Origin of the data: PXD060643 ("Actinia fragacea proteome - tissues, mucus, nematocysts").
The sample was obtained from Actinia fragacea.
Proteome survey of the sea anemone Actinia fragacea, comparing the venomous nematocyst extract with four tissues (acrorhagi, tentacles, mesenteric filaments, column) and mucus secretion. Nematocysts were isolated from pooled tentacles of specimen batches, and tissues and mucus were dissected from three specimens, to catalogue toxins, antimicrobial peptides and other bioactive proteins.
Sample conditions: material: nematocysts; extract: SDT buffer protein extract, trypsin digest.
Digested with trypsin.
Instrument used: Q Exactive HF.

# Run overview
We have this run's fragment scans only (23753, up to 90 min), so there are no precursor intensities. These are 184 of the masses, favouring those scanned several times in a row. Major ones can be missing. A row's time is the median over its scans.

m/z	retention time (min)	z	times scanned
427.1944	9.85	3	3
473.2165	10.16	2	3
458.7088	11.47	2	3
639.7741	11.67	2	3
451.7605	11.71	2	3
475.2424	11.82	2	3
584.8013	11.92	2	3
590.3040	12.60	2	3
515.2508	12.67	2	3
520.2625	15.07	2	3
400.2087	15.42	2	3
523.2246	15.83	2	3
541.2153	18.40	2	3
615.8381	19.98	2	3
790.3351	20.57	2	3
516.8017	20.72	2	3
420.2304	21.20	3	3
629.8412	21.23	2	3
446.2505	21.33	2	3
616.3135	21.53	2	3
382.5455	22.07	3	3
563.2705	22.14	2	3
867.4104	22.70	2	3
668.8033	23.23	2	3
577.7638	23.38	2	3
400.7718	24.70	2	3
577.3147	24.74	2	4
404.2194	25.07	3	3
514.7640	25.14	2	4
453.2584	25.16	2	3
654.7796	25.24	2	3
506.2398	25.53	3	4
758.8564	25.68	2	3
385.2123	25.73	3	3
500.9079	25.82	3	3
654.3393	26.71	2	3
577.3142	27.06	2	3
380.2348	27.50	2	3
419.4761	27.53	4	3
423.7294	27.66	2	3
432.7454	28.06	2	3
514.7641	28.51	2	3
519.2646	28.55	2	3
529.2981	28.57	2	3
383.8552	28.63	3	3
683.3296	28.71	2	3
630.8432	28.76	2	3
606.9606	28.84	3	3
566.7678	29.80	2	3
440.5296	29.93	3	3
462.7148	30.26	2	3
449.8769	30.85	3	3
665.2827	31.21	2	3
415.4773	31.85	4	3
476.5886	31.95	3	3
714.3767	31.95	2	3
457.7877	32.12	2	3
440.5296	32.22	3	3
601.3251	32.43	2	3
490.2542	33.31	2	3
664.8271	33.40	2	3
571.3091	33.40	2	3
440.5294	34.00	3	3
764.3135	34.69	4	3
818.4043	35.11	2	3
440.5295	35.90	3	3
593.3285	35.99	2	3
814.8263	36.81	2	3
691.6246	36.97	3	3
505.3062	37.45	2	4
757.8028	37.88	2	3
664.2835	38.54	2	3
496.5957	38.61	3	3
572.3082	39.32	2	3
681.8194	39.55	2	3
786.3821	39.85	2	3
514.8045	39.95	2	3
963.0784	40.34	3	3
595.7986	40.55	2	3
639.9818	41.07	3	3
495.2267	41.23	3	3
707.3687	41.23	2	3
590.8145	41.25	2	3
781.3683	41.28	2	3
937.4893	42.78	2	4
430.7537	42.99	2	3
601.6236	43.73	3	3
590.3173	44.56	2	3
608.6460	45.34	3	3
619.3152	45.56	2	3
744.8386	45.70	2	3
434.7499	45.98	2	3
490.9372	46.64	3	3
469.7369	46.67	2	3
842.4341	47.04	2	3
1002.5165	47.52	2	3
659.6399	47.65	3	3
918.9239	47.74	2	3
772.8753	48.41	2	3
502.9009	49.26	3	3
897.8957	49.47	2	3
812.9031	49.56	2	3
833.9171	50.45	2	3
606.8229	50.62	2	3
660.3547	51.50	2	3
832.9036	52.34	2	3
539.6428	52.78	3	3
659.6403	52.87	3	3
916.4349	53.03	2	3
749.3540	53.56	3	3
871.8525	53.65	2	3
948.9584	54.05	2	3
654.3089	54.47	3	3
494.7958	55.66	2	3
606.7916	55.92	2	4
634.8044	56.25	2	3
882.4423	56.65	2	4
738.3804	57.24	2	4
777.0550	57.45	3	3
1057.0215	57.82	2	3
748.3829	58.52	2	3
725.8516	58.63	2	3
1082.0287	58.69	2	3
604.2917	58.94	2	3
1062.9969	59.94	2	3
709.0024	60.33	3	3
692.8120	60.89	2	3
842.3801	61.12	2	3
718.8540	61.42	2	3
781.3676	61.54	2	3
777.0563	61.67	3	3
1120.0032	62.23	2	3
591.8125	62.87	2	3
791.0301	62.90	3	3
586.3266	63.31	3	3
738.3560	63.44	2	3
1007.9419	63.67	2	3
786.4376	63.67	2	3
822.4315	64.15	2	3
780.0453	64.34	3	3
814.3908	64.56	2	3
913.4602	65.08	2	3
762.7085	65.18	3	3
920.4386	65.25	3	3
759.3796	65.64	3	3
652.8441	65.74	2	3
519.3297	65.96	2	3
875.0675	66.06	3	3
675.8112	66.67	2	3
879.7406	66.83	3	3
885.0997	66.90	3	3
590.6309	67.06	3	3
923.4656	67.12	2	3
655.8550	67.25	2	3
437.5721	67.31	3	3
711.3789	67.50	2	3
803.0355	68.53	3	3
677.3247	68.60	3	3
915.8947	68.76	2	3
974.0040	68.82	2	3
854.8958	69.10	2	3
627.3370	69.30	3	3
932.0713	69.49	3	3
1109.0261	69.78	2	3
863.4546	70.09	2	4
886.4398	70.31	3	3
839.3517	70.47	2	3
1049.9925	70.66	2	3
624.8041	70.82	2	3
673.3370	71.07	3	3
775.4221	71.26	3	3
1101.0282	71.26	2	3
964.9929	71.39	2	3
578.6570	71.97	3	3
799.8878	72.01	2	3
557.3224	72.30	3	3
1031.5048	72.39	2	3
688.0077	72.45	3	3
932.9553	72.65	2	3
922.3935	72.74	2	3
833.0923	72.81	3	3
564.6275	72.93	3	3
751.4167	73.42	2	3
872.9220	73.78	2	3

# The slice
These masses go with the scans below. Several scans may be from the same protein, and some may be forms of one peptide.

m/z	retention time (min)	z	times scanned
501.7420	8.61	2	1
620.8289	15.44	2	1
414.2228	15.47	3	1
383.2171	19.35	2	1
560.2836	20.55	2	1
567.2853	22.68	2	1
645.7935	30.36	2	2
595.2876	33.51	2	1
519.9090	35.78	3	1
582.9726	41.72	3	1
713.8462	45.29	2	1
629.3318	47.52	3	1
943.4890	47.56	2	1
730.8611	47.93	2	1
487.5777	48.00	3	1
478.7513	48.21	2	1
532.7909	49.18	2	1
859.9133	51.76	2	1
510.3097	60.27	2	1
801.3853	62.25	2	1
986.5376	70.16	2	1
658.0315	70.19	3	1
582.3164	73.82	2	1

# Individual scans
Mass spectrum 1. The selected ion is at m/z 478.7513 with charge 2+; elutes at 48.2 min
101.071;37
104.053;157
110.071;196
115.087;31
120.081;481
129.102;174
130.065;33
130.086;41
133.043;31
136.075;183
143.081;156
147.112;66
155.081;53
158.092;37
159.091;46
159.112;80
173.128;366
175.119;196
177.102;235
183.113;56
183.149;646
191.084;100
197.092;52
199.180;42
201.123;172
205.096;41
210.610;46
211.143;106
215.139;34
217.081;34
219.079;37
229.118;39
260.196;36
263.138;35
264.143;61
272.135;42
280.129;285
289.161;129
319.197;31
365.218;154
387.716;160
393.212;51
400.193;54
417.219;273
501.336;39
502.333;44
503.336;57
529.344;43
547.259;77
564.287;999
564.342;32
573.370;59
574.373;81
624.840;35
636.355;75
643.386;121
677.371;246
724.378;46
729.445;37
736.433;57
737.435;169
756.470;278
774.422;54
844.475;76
Peptide: [Gln->pyro-Glu]-QAPIFQNR
Match confidence: secure, 99%
From: Small ribosomal subunit protein uS17 (LOC116298382, A0A6P8ICF9, Actinia tenebrosa)
Explained peaks: 564.287 [y4+]; 120.081 [immonium F]; 280.129 [b3+]; 417.219 [y3+]; 677.371 [y5+]; 175.119 [y1+]; 387.716 [y6++]; 365.218 [a4+]; 289.161 [y2+]; 547.259 [y4-NH3+]; 400.193 [y3-NH3+]; 774.422 [y6+]; 155.081 [a2+]; 393.212 [b4+]; 272.135 [y2-NH3+]; 158.092 [y1-NH3+]; 101.071 [immonium Q]

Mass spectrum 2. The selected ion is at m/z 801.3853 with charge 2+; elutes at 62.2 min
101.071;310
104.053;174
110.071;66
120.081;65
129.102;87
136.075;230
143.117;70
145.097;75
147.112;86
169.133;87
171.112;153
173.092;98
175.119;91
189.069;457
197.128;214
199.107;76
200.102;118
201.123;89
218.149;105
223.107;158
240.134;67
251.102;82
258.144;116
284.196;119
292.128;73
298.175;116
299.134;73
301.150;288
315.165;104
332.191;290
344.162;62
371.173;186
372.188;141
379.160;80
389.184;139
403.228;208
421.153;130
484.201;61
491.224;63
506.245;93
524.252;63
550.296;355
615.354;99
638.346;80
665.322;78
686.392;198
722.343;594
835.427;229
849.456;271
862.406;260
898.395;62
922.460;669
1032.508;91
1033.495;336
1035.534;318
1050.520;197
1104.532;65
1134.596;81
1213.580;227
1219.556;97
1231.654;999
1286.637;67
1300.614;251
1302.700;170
Peptide: MGLSYQSLGDFANAK
Match confidence: secure, 99%
From: Small glutamine-rich tetratricopeptide repeat-containing protein alpha-like (LOC116307820, A0A6P8J2Y9, Actinia tenebrosa)
Explained peaks: 922.460 [y9+]; 722.343 [y7+]; 189.069 [b2+]; 550.296 [y5+]; 1033.495 [y10-NH3+]; 101.071 [immonium Q]; 332.191 [y3+]; 862.406 [b8-H2O+]; 1300.614 [y12+]; 136.075 [immonium Y]; 835.427 [y8+]; 1213.580 [y11+]; 403.228 [y4+]; 1050.520 [y10+]; 371.173 [b4-H2O+]; 104.053 [immonium M]; 223.107 [internal SY-CO]; 171.112 [internal GL]; 389.184 [b4+]; 258.144 [internal GLS]; 218.149 [y2+]; 315.165 [y3-NH3+]; 1032.508 [y10-H2O+]; 201.123 [y2-NH3+]; 129.102 [y1-H2O+]; 147.112 [y1+]; 251.102 [internal SY]; 379.160 [internal SYQ]; 665.322 [y6+]; 292.128 [internal YQ]; 143.117 [internal GL-CO]; 240.134 [internal GLS-H2O]; 120.081 [immonium F]
Apparently also in the isolation window: TAQAPVWYAAAANLR, 2+, precursor 801.92. Ions: 173.092 [b2+]; 175.119 [y1+]; 301.150 [b3+]; 372.188 [b4+]; 615.354 [y6+]; 686.392 [y7+]; 849.456 [y8+]; 1035.534 [y9+]; 1134.596 [y10+]; 1231.654 [y11+]

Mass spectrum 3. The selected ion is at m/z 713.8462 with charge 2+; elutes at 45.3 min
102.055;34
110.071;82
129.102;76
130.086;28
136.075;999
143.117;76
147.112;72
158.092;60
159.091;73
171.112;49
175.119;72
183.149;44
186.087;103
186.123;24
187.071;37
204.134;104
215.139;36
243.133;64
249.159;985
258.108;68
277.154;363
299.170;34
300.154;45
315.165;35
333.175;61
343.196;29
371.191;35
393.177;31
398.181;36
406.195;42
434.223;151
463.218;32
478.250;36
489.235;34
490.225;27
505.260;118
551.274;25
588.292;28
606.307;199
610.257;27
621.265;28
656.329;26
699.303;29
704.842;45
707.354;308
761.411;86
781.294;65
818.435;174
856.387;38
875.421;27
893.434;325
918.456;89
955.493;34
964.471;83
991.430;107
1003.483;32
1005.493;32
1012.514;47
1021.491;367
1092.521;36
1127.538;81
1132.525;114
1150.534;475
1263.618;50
Peptide: no peptide assigned

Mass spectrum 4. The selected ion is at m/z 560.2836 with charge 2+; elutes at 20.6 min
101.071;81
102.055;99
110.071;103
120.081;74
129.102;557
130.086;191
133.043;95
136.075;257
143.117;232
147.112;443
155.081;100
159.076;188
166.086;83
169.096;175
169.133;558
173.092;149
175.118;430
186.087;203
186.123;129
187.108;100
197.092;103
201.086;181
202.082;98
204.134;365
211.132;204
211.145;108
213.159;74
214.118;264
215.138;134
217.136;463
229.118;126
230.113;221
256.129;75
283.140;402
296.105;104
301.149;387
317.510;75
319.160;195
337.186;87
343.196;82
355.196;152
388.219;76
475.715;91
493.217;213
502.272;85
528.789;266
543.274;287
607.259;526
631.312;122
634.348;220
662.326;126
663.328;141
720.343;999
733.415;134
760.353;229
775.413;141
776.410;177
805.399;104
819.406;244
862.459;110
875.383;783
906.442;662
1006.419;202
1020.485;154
Peptide: VNSVLNGC[Carbamidomethyl]TR
Match confidence: secure, 99%
From: Mitochondrial import inner membrane translocase subunit Tim23-like (LOC116286483, A0A6P8H8W4, Actinia tenebrosa)
Explained peaks: 720.343 [y6+]; 906.442 [y8+]; 607.259 [y5+]; 175.118 [y1+]; 283.140 [b3-H2O+]; 301.149 [b3+]; 214.118 [b2+]; 819.406 [y7+]; 493.217 [y4+]; 1020.485 [y9+]; 186.123 [a2+]; 197.092 [b2-NH3+]; 133.043 [immonium C(cam)]

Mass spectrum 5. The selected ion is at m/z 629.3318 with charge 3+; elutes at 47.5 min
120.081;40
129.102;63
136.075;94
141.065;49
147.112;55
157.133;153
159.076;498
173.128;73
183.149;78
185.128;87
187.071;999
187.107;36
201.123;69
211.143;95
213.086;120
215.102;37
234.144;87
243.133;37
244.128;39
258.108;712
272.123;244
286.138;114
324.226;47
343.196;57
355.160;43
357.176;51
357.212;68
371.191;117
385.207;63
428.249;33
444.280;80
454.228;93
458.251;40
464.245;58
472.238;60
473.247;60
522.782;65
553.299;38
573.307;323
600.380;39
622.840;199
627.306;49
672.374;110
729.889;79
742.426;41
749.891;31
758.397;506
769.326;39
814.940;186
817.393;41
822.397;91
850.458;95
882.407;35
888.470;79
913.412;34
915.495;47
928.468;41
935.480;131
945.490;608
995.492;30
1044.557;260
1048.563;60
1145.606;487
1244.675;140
Peptide: DAALGDVVTVGQC[Carbamidomethyl]RPLSK
Match confidence: secure, 99%
From: Small ribosomal subunit protein uS17 (LOC116298382, A0A6P8ICF9, Actinia tenebrosa)
Explained peaks: 187.071 [b2+]; 258.108 [b3+]; 945.490 [y8+]; 758.397 [y14++]; 159.076 [a2+]; 1145.606 [y10+]; 573.307 [y10++]; 1044.557 [y9+]; 272.123 [internal GDV]; 622.840 [y11++]; 814.940 [y15++]; 157.133 [internal AL-CO]; 1244.675 [y11+]; 371.191 [b4+]; 286.138 [internal LGD]; 672.374 [y12++]; 211.143 [internal PL]; 850.458 [y16++]; 234.144 [y2+]; 185.128 [internal AL]; 444.280 [y4+]; 729.889 [y13++]; 888.470 [y7+]; 183.149 [internal PL-CO]; 173.128 [internal VT-CO]; 201.123 [internal VT]; 357.212 [internal VTVG]; 522.782 [y9++]; 385.207 [internal LGDV]; 129.102 [y1-H2O+]; 473.247 [y8++]; 464.245 [y8-H2O++]; 343.196 [a4+]; 147.112 [y1+]; 357.176 [internal ALGD]; 928.468 [y8-NH3+]; 600.380 [y5+]; 215.102 [internal DV]; 187.107 [internal DV-CO]; 749.891 [y14-NH3++]

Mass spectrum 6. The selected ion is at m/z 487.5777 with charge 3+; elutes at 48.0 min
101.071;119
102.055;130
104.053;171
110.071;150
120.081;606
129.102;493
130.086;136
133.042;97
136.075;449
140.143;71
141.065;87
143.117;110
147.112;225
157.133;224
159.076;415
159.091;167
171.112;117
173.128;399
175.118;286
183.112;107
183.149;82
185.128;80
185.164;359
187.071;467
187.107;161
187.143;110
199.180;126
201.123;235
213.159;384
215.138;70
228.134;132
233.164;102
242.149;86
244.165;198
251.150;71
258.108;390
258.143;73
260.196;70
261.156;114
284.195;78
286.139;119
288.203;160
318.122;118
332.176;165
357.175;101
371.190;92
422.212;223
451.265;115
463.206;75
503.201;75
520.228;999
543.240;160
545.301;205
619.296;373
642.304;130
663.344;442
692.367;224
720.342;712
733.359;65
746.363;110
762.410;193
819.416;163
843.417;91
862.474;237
Compared with scan 5, the neutral mass is about 425.26 Da lighter. The peaks in common include scan 5's b2+, b3+ and b4+. Shifted by that mass: that scan's y5+ to 175.118 (y1+ here), y7+ to 463.206 (y3+ here), y8+ to 520.228 (y4+ here), y9+ to 619.296 (y5+ here), y10+ to 720.342 (y6+ here).
Peptide: DAALGDVVTVGQC[Carbamidomethyl]R
Match confidence: secure, 99%
From: Small ribosomal subunit protein uS17 (LOC116298382, A0A6P8ICF9, Actinia tenebrosa)
Explained peaks: 520.228 [y4+]; 720.342 [y6+]; 187.071 [b2+]; 159.076 [a2+]; 258.108 [b3+]; 619.296 [y5+]; 175.118 [y1+]; 819.416 [y7+]; 543.240 [b6+]; 642.304 [b7+]; 286.139 [internal LGD]; 101.071 [immonium Q]; 318.122 [y2-NH3+]; 357.175 [internal ALGD]; 133.042 [immonium C(cam)]; 371.190 [b4+]; 242.149 [internal ALG]; 503.201 [y4-NH3+]; 463.206 [y3+]; 258.143 [internal TVG]

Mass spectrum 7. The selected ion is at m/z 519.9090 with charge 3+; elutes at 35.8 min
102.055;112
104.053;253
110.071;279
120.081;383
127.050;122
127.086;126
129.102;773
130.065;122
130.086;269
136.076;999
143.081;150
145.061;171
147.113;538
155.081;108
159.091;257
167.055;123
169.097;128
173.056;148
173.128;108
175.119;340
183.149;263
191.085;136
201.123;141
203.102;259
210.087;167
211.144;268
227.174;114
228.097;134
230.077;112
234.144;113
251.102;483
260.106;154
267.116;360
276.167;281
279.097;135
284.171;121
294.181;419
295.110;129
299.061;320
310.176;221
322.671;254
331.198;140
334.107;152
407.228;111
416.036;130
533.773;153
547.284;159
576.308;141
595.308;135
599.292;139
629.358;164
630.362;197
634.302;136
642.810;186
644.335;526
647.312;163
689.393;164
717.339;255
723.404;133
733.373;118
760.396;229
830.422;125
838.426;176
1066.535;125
Peptide: DGTSMDIDKADVYK
Match confidence: secure, 99%
From: Delta(14)-sterol reductase (LOC116292115, A0A6P8HRG5, Actinia tenebrosa)
Explained peaks: 136.076 [immonium Y]; 129.102 [y1-H2O+]; 147.113 [y1+]; 130.086 [y1-NH3+]; 104.053 [immonium M]; 310.176 [y2+]; 642.810 [y11++]; 838.426 [y7+]; 145.061 [a2+]; 533.773 [y9++]; 334.107 [internal SMD]; 173.056 [b2+]; 599.292 [y10++]; 634.302 [y11-NH3++]; 595.308 [y5+]; 723.404 [y6+]; 1066.535 [y9+]

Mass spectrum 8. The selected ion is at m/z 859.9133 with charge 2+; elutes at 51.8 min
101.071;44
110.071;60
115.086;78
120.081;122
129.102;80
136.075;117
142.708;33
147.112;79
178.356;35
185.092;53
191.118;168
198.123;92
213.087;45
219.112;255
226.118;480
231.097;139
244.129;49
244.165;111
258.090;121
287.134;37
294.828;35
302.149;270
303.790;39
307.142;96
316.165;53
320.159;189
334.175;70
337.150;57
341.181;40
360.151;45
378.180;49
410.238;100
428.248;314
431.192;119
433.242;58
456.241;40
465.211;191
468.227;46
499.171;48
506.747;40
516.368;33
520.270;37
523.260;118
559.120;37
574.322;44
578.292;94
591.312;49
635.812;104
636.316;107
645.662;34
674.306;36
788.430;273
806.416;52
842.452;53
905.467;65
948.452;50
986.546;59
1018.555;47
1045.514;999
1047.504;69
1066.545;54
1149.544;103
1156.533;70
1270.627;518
Peptide: AFTEPQPC[Carbamidomethyl]PLLSAC[Carbamidomethyl]K
Match confidence: secure, 99%
From: ABC transporter G family member 28-like (LOC116307862, A0A6P8J271, Actinia tenebrosa)
Explained peaks: 1045.514 [y9+]; 1270.627 [y11+]; 226.118 [internal PQ]; 788.430 [y7+]; 302.149 [b3-H2O+]; 219.112 [b2+]; 465.211 [y4+]; 320.159 [b3+]; 191.118 [a2+]; 231.097 [internal TE]; 120.081 [immonium F]; 258.090 [internal PC[Carbamidomethyl]]; 431.192 [b4-H2O+]; 523.260 [y9++]; 636.316 [y11++ 13C]; 635.812 [y11++]; 307.142 [y2+]; 578.292 [y5+]; 198.123 [internal PQ-CO]; 129.102 [y1-H2O+]; 147.112 [y1+]; 948.452 [y8+]; 378.180 [y3+]; 468.227 [internal PC[Carbamidomethyl]PL]; 213.087 [internal TE-H2O]; 101.071 [immonium Q]; 674.306 [b6+]

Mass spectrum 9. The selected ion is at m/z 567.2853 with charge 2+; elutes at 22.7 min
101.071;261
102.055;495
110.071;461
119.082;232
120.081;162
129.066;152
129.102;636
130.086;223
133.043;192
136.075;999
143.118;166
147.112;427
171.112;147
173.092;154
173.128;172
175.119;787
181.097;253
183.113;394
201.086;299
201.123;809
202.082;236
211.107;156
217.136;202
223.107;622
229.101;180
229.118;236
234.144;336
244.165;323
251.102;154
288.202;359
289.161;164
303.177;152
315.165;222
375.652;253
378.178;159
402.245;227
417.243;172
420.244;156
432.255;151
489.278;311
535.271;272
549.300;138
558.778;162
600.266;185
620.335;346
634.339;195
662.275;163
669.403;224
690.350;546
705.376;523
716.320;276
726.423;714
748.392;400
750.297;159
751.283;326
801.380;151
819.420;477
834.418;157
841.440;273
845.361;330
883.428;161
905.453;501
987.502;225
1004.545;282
Peptide: EVAEAVDSVSK
Match confidence: secure, 99%
From: Cytochrome b-c1 complex subunit 2, mitochondrial-like (LOC116297235, A0A6P8I9F6, Actinia tenebrosa)
Explained peaks: 201.123 [a2+]; 129.102 [y1-H2O+]; 705.376 [y7+]; 905.453 [y9+]; 102.055 [a1+]; 147.112 [y1+]; 234.144 [y2+]; 535.271 [y5+]; 229.118 [b2+]; 987.502 [y10-NH3+]; 130.086 [y1-NH3+]; 634.339 [y6+]; 558.778 [precursor-NH3++]; 834.418 [y8+]; 420.244 [y4+]; 211.107 [b2-H2O+]

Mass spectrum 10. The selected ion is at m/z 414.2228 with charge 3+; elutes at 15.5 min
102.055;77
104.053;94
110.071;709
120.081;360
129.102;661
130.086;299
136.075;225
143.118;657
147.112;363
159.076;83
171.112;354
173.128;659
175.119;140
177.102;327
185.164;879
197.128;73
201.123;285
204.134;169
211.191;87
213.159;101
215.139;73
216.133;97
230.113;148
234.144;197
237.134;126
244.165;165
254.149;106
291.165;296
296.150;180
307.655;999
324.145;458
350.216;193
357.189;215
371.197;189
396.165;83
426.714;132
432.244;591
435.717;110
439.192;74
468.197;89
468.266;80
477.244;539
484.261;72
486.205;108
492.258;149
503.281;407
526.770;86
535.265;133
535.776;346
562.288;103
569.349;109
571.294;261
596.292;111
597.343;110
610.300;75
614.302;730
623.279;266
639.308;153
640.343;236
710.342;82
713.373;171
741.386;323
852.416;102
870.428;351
Peptide: VASLETHAPTSK
Match confidence: secure, 99%
From: Cytochrome b-c1 complex subunit 2, mitochondrial-like (LOC116297235, A0A6P8I9F6, Actinia tenebrosa)
Explained peaks: 110.071 [immonium H]; 129.102 [y1-H2O+]; 143.118 [a2+]; 432.244 [y4+]; 503.281 [y5+]; 147.112 [y1+]; 171.112 [b2+]; 870.428 [y8+]; 535.776 [y10++]; 741.386 [y7+]; 130.086 [y1-NH3+]; 571.294 [y11++]; 640.343 [y6+]; 234.144 [y2+]; 371.197 [y7++]; 492.258 [y9++]; 426.714 [y8-H2O++]; 435.717 [y8++]; 562.288 [y11-H2O++]; 852.416 [y8-H2O+]; 216.133 [y2-H2O+]; 526.770 [y10-H2O++]; 102.055 [immonium E]; 439.192 [internal ETHA]

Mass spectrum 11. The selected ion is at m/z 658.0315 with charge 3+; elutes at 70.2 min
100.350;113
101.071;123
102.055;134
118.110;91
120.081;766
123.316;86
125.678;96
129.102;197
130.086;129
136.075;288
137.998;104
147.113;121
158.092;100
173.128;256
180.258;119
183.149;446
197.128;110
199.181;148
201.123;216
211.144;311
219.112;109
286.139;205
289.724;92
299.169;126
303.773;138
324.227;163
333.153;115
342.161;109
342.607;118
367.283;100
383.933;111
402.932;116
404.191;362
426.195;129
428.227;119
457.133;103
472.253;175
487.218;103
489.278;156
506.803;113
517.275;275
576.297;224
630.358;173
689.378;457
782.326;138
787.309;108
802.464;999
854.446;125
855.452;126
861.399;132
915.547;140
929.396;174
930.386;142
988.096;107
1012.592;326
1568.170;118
Peptide: FANAIIGTGDPIILNSEVK
Match confidence: secure, 99%
From: Fumarylacetoacetate hydrolase domain-containing protein 2-like (LOC116302201, A0A6P8IKK9, Actinia tenebrosa)
Explained peaks: 802.464 [y7+]; 120.081 [immonium F]; 689.378 [y6+]; 183.149 [internal PI-CO]; 404.191 [b4+]; 1012.592 [y9+]; 211.144 [internal PI]; 517.275 [b5+]; 576.297 [y5+]; 129.102 [y1-H2O+]; 630.358 [b6+]; 324.227 [internal PII]; 489.278 [a5+]; 915.547 [y8+]; 102.055 [immonium E]; 130.086 [y1-NH3+]; 299.169 [internal NAI]; 147.113 [y1+]; 333.153 [b3+]; 506.803 [y9++]; 219.112 [b2+]

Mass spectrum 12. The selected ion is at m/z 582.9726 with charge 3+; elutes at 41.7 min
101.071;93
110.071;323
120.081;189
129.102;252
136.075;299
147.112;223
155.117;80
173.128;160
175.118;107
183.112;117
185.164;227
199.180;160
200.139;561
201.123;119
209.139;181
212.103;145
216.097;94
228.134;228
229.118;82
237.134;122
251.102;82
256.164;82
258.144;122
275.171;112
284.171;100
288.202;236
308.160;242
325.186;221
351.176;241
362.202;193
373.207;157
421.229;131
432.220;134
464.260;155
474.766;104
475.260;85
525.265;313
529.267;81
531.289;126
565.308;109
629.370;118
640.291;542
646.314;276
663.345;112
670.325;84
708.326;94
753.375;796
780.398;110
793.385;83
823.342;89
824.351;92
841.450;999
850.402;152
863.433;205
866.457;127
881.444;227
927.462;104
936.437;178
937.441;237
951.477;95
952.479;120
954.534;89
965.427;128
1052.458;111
Peptide: VNHITTNTLLDYSQK
Match confidence: secure, 99%
From: Cytochrome b-c1 complex subunit 2, mitochondrial-like (LOC116297235, A0A6P8I9F6, Actinia tenebrosa)
Explained peaks: 753.375 [y6+]; 640.291 [y5+]; 110.071 [immonium H]; 525.265 [y4+]; 136.075 [immonium Y]; 129.102 [y1-H2O+]; 351.176 [b3+]; 881.444 [b8+]; 147.112 [y1+]; 863.433 [b8-H2O+]; 362.202 [y3+]; 464.260 [b4+]; 432.220 [b8-H2O++]; 866.457 [y7+]; 258.144 [y2-NH3+]; 275.171 [y2+]; 780.398 [b7+]; 565.308 [b5+]; 101.071 [immonium Q]
Apparently also in the isolation window: NPLPDVQNIR, 2+, precursor 583.32. Ions: 175.118 [y1+]; 212.103 [b2+]; 288.202 [y2+]; 325.186 [b3+]; 629.370 [y5+]; 841.450 [y7+]; 954.534 [y8+]

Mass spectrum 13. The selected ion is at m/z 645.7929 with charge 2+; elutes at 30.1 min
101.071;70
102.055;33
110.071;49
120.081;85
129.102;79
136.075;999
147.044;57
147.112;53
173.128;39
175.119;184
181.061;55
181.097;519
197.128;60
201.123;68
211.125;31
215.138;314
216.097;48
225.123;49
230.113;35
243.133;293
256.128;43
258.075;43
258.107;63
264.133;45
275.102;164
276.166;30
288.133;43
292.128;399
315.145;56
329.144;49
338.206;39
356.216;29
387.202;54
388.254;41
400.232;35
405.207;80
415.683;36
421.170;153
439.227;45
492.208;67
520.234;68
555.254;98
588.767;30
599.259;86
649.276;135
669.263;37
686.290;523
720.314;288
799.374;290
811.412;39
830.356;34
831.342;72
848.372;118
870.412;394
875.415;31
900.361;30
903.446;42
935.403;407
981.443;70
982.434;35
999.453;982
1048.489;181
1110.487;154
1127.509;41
Peptide: YQEAISC[Carbamidomethyl]YTR
Match confidence: secure, 99%
From: Small glutamine-rich tetratricopeptide repeat-containing protein alpha-like (LOC116307820, A0A6P8J2Y9, Actinia tenebrosa)
Explained peaks: 136.075 [immonium Y]; 999.453 [y8+]; 686.290 [y5+]; 292.128 [b2+]; 870.412 [y7+]; 799.374 [y6+]; 175.119 [y1+]; 275.102 [b2-NH3+]; 1110.487 [y9-NH3+]; 421.170 [b3+]; 555.254 [y9-H2O++]; 599.259 [y4+]; 981.443 [y8-H2O+]; 101.071 [immonium Q]; 201.123 [internal IS]; 492.208 [b4+]; 258.107 [internal QE]; 329.144 [internal QEA]; 439.227 [y3+]; 264.133 [a2+]; 1127.509 [y9+]; 173.128 [internal IS-CO]; 669.263 [y5-NH3+]; 982.434 [y8-NH3+]; 230.113 [internal QE-CO]; 102.055 [immonium E]; 276.166 [y2+]
Apparently also in the isolation window: ELLSQAEDTER, 2+, precursor 645.81. Ions: 243.133 [b2+]; 356.216 [b3+]; 405.207 [y3+]; 520.234 [y4+]; 649.276 [y5+]; 720.314 [y6+]; 848.372 [y7+]; 935.403 [y8+]; 1048.489 [y9+]

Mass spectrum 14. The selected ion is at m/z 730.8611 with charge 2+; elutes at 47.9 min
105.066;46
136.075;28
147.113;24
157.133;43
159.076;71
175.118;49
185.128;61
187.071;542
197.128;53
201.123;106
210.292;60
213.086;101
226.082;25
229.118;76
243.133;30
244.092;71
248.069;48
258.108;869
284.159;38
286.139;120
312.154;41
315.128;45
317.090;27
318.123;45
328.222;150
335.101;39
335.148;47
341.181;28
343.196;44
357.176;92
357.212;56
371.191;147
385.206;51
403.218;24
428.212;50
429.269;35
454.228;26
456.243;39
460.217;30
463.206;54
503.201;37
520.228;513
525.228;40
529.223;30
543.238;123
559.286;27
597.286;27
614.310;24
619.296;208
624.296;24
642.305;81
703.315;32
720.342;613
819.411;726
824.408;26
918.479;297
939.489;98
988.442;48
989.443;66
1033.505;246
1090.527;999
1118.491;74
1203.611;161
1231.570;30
The same neutral mass as scan 6, in a different charge state and at about the same time. Recurring here: scan 6's b6+, b7+, y1+, y3+, y4+, y5+, y6+ and y7+.
Peptide: DAALGDVVTVGQC[Carbamidomethyl]R
Match confidence: secure, 99%
From: Small ribosomal subunit protein uS17 (LOC116298382, A0A6P8ICF9, Actinia tenebrosa)
Explained peaks: 1090.527 [y10+]; 258.108 [b3+]; 819.411 [y7+]; 720.342 [y6+]; 187.071 [b2+]; 520.228 [y4+]; 918.479 [y8+]; 1033.505 [y9+]; 619.296 [y5+]; 1203.611 [y11+]; 371.191 [b4+]; 543.238 [b6+]; 286.139 [internal LGD]; 201.123 [internal VT]; 357.176 [internal ALGD]; 642.305 [b7+]; 159.076 [a2+]; 185.128 [internal AL]; 357.212 [internal VTVG]; 463.206 [y3+]; 385.206 [internal LGDV]; 428.212 [b5+]; 175.118 [y1+]; 335.148 [y2+]; 318.123 [y2-NH3+]; 343.196 [a4+]; 157.133 [internal AL-CO]; 525.228 [b6-H2O+]; 503.201 [y4-NH3+]; 703.315 [y6-NH3+]; 824.408 [b9-H2O+]; 614.310 [a7+]; 624.296 [b7-H2O+]

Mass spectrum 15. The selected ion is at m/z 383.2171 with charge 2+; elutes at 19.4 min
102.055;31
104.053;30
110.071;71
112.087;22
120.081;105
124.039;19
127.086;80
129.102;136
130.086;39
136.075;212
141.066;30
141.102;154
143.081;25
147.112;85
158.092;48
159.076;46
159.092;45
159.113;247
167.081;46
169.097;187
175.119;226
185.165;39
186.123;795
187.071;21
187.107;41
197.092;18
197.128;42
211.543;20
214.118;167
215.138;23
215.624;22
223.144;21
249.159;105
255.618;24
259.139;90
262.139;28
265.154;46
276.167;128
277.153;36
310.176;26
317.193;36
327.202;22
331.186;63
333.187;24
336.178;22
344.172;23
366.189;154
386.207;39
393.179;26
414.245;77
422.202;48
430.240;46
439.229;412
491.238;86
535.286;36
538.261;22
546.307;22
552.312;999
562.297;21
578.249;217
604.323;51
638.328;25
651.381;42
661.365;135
Peptide: unknown

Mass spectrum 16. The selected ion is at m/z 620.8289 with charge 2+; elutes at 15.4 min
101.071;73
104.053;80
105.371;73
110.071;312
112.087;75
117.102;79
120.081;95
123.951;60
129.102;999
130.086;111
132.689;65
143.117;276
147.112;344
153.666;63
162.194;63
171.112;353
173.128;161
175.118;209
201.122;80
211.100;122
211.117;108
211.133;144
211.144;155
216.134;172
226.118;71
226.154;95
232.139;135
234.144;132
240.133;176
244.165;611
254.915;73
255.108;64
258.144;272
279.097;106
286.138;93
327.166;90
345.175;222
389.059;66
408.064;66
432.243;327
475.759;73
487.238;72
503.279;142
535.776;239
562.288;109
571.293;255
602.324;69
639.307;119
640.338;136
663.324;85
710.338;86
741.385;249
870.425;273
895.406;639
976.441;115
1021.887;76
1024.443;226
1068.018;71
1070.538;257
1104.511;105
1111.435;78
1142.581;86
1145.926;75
Same neutral mass as scan 10, in a different charge state and at about the same time. Shared peaks include that scan's y2+, y4+, y5+, y6+, y7+, y8+, y10++ and y11++.
Peptide: VASLETHAPTSK
Match confidence: secure, 99%
From: Cytochrome b-c1 complex subunit 2, mitochondrial-like (LOC116297235, A0A6P8I9F6, Actinia tenebrosa)
Explained peaks: 129.102 [y1-H2O+]; 171.112 [b2+]; 147.112 [y1+]; 432.243 [y4+]; 110.071 [immonium H]; 143.117 [a2+]; 870.425 [y8+]; 258.144 [b3+]; 1070.538 [y10+]; 571.293 [y11++]; 741.385 [y7+]; 535.776 [y10++]; 240.133 [b3-H2O+]; 216.134 [y2-H2O+]; 503.279 [y5+]; 640.338 [y6+]; 234.144 [y2+]; 130.086 [y1-NH3+]; 562.288 [y11-H2O++]; 286.138 [internal PTS]

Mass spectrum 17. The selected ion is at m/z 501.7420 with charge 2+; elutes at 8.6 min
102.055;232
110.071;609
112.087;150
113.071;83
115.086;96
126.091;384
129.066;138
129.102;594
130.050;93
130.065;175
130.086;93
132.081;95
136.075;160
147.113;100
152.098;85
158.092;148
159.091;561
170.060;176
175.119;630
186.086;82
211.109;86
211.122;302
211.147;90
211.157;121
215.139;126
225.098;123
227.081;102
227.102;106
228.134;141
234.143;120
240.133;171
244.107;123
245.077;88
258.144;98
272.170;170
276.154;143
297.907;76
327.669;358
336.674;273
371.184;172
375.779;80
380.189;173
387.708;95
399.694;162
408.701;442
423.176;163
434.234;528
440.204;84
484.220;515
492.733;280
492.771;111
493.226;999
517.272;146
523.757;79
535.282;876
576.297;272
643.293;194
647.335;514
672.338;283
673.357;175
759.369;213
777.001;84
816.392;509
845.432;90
Peptide: WGSHTATSR
Match confidence: probable, 95%
From: Cytochrome b-c1 complex subunit 2, mitochondrial-like (LOC116297235, A0A6P8I9F6, Actinia tenebrosa)
Explained peaks: 493.226 [precursor-NH3++]; 535.282 [y5+]; 175.119 [y1+]; 110.071 [immonium H]; 159.091 [immonium W]; 434.234 [y4+]; 816.392 [y8+]; 408.701 [y8++]; 327.669 [y6-H2O++]; 672.338 [y6+]; 492.733 [precursor-H2O++]; 336.674 [y6++]; 759.369 [y7+]; 380.189 [y7++]; 371.184 [y7-H2O++]; 399.694 [y8-H2O++]; 112.087 [immonium R-NH3]; 158.092 [y1-NH3+]; 517.272 [y5-H2O+]; 225.098 [internal SH]; 244.107 [b2+]

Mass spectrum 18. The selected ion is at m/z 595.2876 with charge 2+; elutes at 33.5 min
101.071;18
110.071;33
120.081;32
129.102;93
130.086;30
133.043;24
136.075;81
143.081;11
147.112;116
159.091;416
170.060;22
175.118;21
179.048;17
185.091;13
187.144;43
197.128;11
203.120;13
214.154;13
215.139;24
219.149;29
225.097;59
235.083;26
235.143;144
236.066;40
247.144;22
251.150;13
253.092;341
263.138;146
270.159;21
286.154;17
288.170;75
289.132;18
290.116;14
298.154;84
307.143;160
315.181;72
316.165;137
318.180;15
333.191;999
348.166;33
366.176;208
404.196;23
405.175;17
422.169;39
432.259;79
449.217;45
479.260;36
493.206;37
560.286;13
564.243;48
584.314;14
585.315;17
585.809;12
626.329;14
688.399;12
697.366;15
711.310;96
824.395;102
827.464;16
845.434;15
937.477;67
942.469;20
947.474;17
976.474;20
Peptide: DHLIFAADC[Carbamidomethyl]K
Match confidence: secure, 99%
From: Cytochrome b-c1 complex subunit 2, mitochondrial-like (LOC116297235, A0A6P8I9F6, Actinia tenebrosa)
Explained peaks: 253.092 [b2+]; 366.176 [b3+]; 307.143 [y2+]; 147.112 [y1+]; 824.395 [y7+]; 711.310 [y6+]; 129.102 [y1-H2O+]; 937.477 [y8+]; 225.097 [a2+]; 564.243 [y5+]; 422.169 [y3+]; 493.206 [y4+]; 479.260 [b4+]; 110.071 [immonium H]; 348.166 [b3-H2O+]; 120.081 [immonium F]; 130.086 [y1-NH3+]; 235.083 [b2-H2O+]; 133.043 [immonium C(cam)]; 289.132 [y2-H2O+]; 405.175 [internal FAAD]; 697.366 [b6+]; 290.116 [y2-NH3+]; 626.329 [b5+]

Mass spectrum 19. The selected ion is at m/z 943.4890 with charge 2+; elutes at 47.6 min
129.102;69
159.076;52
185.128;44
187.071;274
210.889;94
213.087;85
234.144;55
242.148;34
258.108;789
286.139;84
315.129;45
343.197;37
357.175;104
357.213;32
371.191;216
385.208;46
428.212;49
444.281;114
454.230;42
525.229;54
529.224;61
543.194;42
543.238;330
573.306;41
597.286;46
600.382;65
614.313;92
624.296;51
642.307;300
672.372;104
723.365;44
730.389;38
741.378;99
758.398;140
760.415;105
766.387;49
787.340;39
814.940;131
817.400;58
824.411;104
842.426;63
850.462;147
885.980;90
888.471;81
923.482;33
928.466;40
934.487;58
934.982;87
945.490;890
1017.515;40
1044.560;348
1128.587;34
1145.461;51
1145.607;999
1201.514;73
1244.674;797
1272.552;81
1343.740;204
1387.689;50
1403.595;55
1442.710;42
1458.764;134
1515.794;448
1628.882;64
Same neutral mass as scan 5, at another charge and at about the same time. The peaks in common include that scan's y9+, y10+, y10++, y11+, y12++, y14++, y15++ and y16++.
Peptide: DAALGDVVTVGQC[Carbamidomethyl]RPLSK
Match confidence: probable, 90%
From: Small ribosomal subunit protein uS17 (LOC116298382, A0A6P8ICF9, Actinia tenebrosa)
Explained peaks: 1145.607 [y10+]; 945.490 [y8+]; 1244.674 [y11+]; 258.108 [b3+]; 1515.794 [y14+]; 1044.560 [y9+]; 543.238 [b6+]; 642.307 [b7+]; 187.071 [b2+]; 371.191 [b4+]; 1343.740 [y12+]; 850.462 [y16++]; 758.398 [y14++]; 1458.764 [y13+]; 814.940 [y15++]; 444.281 [y4+]; 760.415 [y6+]; 672.372 [y12++]; 357.175 [internal ALGD]; 824.411 [b9-H2O+]; 741.378 [b8+]; 614.313 [a7+]; 885.980 [y17++]; 934.982 [precursor-NH3++]; 286.139 [internal LGD]; 888.471 [y7+]; 129.102 [y1-H2O+]; 600.382 [y5+]; 1628.882 [y15+]; 842.426 [b9+]; 934.487 [precursor-H2O++]; 234.144 [y2+]; 525.229 [b6-H2O+]; 159.076 [a2+]; 624.296 [b7-H2O+]; 428.212 [b5+]; 385.208 [internal LGDV]; 185.128 [internal AL]; 723.365 [b8-H2O+]; 1442.710 [b14+]; 573.306 [y10++]; 928.466 [y8-NH3+]; 343.197 [a4+]; 1128.587 [y10-NH3+]; 242.148 [internal ALG]; 923.482 [b10-H2O+]; 357.213 [internal VTVG]

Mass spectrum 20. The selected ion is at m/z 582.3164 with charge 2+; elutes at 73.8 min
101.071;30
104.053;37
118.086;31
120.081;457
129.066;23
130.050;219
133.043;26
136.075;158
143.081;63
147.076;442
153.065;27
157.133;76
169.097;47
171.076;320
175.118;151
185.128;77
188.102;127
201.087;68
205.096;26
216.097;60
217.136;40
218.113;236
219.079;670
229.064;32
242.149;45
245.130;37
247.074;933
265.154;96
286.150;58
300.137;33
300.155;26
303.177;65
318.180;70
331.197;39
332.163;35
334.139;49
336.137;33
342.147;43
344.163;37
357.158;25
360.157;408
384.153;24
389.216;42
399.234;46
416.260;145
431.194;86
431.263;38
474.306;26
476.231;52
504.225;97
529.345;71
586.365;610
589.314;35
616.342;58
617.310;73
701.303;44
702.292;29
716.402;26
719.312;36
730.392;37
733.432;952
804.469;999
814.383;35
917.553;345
Peptide: DMLAFGILQR
Match confidence: secure, 99%
From: Cytochrome b-c1 complex subunit 2, mitochondrial-like (LOC116297235, A0A6P8I9F6, Actinia tenebrosa)
Explained peaks: 804.469 [y7+]; 733.432 [y6+]; 247.074 [b2+]; 219.079 [a2+]; 586.365 [y5+]; 120.081 [immonium F]; 360.157 [b3+]; 917.553 [y8+]; 175.118 [y1+]; 416.260 [y3+]; 431.194 [b4+]; 185.128 [internal LA]; 157.133 [internal LA-CO]; 529.345 [y4+]; 318.180 [internal FGI]; 303.177 [y2+]; 286.150 [y2-NH3+]; 399.234 [y3-NH3+]; 242.149 [internal LQ]; 342.147 [b3-H2O+]; 389.216 [internal LAFG]; 217.136 [internal ML-CO]; 431.263 [internal FGIL]; 245.130 [internal ML]; 104.053 [immonium M]; 332.163 [a3+]; 229.064 [b2-H2O+]; 101.071 [immonium Q]; 205.096 [internal FG]; 716.402 [y6-NH3+]

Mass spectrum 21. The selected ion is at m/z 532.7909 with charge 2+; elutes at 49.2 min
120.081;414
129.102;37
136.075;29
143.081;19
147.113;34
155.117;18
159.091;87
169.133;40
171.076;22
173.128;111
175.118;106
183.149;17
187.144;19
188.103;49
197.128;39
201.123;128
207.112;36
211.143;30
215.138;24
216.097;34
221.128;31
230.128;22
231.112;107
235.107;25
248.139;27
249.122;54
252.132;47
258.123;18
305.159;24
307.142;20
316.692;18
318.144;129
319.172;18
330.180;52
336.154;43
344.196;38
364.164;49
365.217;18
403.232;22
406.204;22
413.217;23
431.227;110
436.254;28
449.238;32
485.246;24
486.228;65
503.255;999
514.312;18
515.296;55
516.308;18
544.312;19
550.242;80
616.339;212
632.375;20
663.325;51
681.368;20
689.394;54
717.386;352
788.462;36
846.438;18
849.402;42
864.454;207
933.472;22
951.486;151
Peptide: LSFTLPSGSR
Match confidence: secure, 99%
From: Transmembrane emp24 domain-containing protein 10-like (LOC116291098, A0A6P8HEC6, Actinia tenebrosa)
Explained peaks: 503.255 [y5+]; 120.081 [immonium F]; 717.386 [y7+]; 616.339 [y6+]; 864.454 [y8+]; 951.486 [y9+]; 318.144 [internal SFT-H2O]; 201.123 [b2+]; 173.128 [a2+]; 431.227 [b4-H2O+]; 231.112 [internal FT-H2O]; 175.118 [y1+]; 486.228 [y5-NH3+]; 249.122 [internal FT]; 330.180 [b3-H2O+]; 252.132 [y5++]; 336.154 [internal SFT]; 197.128 [internal TL-H2O]; 207.112 [internal SF-CO]; 449.238 [b4+]; 221.128 [internal FT-CO]; 211.143 [internal LP]; 235.107 [internal SF]; 485.246 [y5-H2O+]; 215.138 [internal TL]; 933.472 [y9-H2O+]; 406.204 [y4+]; 187.144 [internal TL-CO]; 544.312 [b5-H2O+]; 846.438 [y8-H2O+]; 319.172 [y3+]; 183.149 [internal LP-CO]

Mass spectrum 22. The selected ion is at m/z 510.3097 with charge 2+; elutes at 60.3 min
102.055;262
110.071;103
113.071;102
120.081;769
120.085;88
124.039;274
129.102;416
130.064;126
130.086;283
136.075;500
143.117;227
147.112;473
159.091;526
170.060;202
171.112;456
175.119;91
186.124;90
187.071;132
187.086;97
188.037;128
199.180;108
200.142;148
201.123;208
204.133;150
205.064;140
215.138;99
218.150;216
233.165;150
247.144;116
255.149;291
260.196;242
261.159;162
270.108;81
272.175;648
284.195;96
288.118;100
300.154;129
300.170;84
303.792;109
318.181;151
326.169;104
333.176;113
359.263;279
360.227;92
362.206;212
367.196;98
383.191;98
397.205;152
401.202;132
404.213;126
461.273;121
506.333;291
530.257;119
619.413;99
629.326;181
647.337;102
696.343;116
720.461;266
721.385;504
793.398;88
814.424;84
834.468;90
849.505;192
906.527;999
Peptide: LGETLFVIK
Match confidence: secure, 99%
From: von Willebrand factor A domain-containing protein 7-like (LOC116303305, A0A6P8IPA8, Actinia tenebrosa)
Explained peaks: 906.527 [y8+]; 120.081 [immonium F]; 147.112 [y1+]; 171.112 [b2+]; 129.102 [y1-H2O+]; 506.333 [y4+]; 130.086 [y1-NH3+]; 359.263 [y3+]; 720.461 [y6+]; 102.055 [immonium E]; 260.196 [y2+]; 143.117 [a2+]; 362.206 [internal TLF]; 849.505 [y7+]; 401.202 [b4+]; 300.154 [b3+]; 461.273 [internal TLFV]; 288.118 [internal GET]; 619.413 [y5+]; 383.191 [b4-H2O+]; 360.227 [internal LFV]; 270.108 [internal GET-H2O]

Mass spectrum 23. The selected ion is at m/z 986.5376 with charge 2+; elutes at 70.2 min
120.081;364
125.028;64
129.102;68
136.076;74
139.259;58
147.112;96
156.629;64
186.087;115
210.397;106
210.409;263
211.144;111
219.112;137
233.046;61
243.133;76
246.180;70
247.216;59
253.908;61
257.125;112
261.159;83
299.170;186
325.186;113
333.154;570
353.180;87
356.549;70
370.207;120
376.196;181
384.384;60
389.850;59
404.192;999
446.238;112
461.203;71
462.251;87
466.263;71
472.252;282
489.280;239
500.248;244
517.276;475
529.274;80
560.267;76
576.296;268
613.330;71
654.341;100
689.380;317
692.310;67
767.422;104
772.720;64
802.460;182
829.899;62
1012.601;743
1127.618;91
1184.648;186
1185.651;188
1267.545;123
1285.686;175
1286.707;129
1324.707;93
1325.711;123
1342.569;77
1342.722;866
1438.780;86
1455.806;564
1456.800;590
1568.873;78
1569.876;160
Same neutral mass as scan 11, in a different charge state and at about the same time. Recurring here: scan 11's b3+, b4+, b5+, y1+, y5+, y6+, y7+ and y9+.
Peptide: FANAIIGTGDPIILNSEVK
Match confidence: secure, 99%
From: Fumarylacetoacetate hydrolase domain-containing protein 2-like (LOC116302201, A0A6P8IKK9, Actinia tenebrosa)
Explained peaks: 404.192 [b4+]; 1342.722 [y13+]; 1012.601 [y9+]; 1456.800 [y14+ 13C]; 333.154 [b3+]; 1455.806 [y14+]; 517.276 [b5+]; 120.081 [immonium F]; 689.380 [y6+]; 576.296 [y5+]; 500.248 [b5-NH3+]; 489.280 [a5+]; 1185.651 [y11+ 13C]; 299.170 [internal NAI]; 1184.648 [y11+]; 802.460 [y7+]; 376.196 [a4+]; 1285.686 [y12+]; 219.112 [b2+]; 1325.711 [y13-H2O+ 13C]; 370.207 [internal ANAI]; 186.087 [internal AN]; 257.125 [internal ANA]; 211.144 [internal PI]; 147.112 [y1+]; 1324.707 [y13-H2O+]; 1127.618 [y10+]; 462.251 [y4+]; 1438.780 [y14-NH3+]; 1568.873 [y15+]; 613.330 [b6-NH3+]; 246.180 [y2+]; 129.102 [y1-H2O+]

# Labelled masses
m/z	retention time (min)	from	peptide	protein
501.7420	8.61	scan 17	WGSHTATSR	Cytochrome b-c1 complex subunit 2, mitochondrial-like (A0A6P8I9F6)
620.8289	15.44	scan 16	VASLETHAPTSK	Cytochrome b-c1 complex subunit 2, mitochondrial-like (A0A6P8I9F6)
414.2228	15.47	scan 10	VASLETHAPTSK	Cytochrome b-c1 complex subunit 2, mitochondrial-like (A0A6P8I9F6)
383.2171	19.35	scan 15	unknown	-
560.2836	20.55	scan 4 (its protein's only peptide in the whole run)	VNSVLNGC[Carbamidomethyl]TR	Mitochondrial import inner membrane translocase subunit Tim23-like (A0A6P8H8W4) (rests on one peptide)
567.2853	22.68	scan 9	EVAEAVDSVSK	Cytochrome b-c1 complex subunit 2, mitochondrial-like (A0A6P8I9F6)
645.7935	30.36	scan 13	YQEAISC[Carbamidomethyl]YTR	Small glutamine-rich tetratricopeptide repeat-containing protein alpha-like (A0A6P8J2Y9)
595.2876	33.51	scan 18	DHLIFAADC[Carbamidomethyl]K	Cytochrome b-c1 complex subunit 2, mitochondrial-like (A0A6P8I9F6)
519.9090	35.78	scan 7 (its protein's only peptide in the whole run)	DGTSMDIDKADVYK	Delta(14)-sterol reductase (A0A6P8HRG5) (rests on one peptide)
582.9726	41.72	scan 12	VNHITTNTLLDYSQK	Cytochrome b-c1 complex subunit 2, mitochondrial-like (A0A6P8I9F6)
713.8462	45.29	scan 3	unknown	-
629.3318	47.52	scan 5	DAALGDVVTVGQC[Carbamidomethyl]RPLSK	Small ribosomal subunit protein uS17 (A0A6P8ICF9)
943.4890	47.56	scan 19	DAALGDVVTVGQC[Carbamidomethyl]RPLSK	Small ribosomal subunit protein uS17 (A0A6P8ICF9)
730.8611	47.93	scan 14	DAALGDVVTVGQC[Carbamidomethyl]R	Small ribosomal subunit protein uS17 (A0A6P8ICF9)
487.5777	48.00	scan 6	DAALGDVVTVGQC[Carbamidomethyl]R	Small ribosomal subunit protein uS17 (A0A6P8ICF9)
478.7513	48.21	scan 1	[Gln->pyro-Glu]-QAPIFQNR	Small ribosomal subunit protein uS17 (A0A6P8ICF9)
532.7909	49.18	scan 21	LSFTLPSGSR	Transmembrane emp24 domain-containing protein 10-like (A0A6P8HEC6)
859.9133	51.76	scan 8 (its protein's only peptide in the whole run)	AFTEPQPC[Carbamidomethyl]PLLSAC[Carbamidomethyl]K	ABC transporter G family member 28-like (A0A6P8J271) (rests on one peptide)
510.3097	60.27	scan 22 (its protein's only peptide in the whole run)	LGETLFVIK	von Willebrand factor A domain-containing protein 7-like (A0A6P8IPA8) (rests on one peptide)
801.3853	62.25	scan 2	MGLSYQSLGDFANAK	Small glutamine-rich tetratricopeptide repeat-containing protein alpha-like (A0A6P8J2Y9)
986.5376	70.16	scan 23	FANAIIGTGDPIILNSEVK	Fumarylacetoacetate hydrolase domain-containing protein 2-like (A0A6P8IKK9)
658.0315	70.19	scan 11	FANAIIGTGDPIILNSEVK	Fumarylacetoacetate hydrolase domain-containing protein 2-like (A0A6P8IKK9)
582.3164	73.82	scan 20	DMLAFGILQR	Cytochrome b-c1 complex subunit 2, mitochondrial-like (A0A6P8I9F6)

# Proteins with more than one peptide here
- Scans 1, 5, 6, 14 and 19: 3 peptides of Small ribosomal subunit protein uS17 (LOC116298382, A0A6P8ICF9, Actinia tenebrosa). These scans cover residues 12-19 and 118-135 of its 160 residues.
- Scans 2 and 13: 2 peptides of Small glutamine-rich tetratricopeptide repeat-containing protein alpha-like (LOC116307820, A0A6P8J2Y9, Actinia tenebrosa). These scans cover residues 27-36 and 85-99 of its 274 residues.
- Scans 9, 10, 12, 16, 17, 18 and 20: 6 peptides of Cytochrome b-c1 complex subunit 2, mitochondrial-like (LOC116297235, A0A6P8I9F6, Actinia tenebrosa). These scans cover residues 63-74, 131-140, 211-225, 297-306, 316-324 and 427-437 of its 704 residues.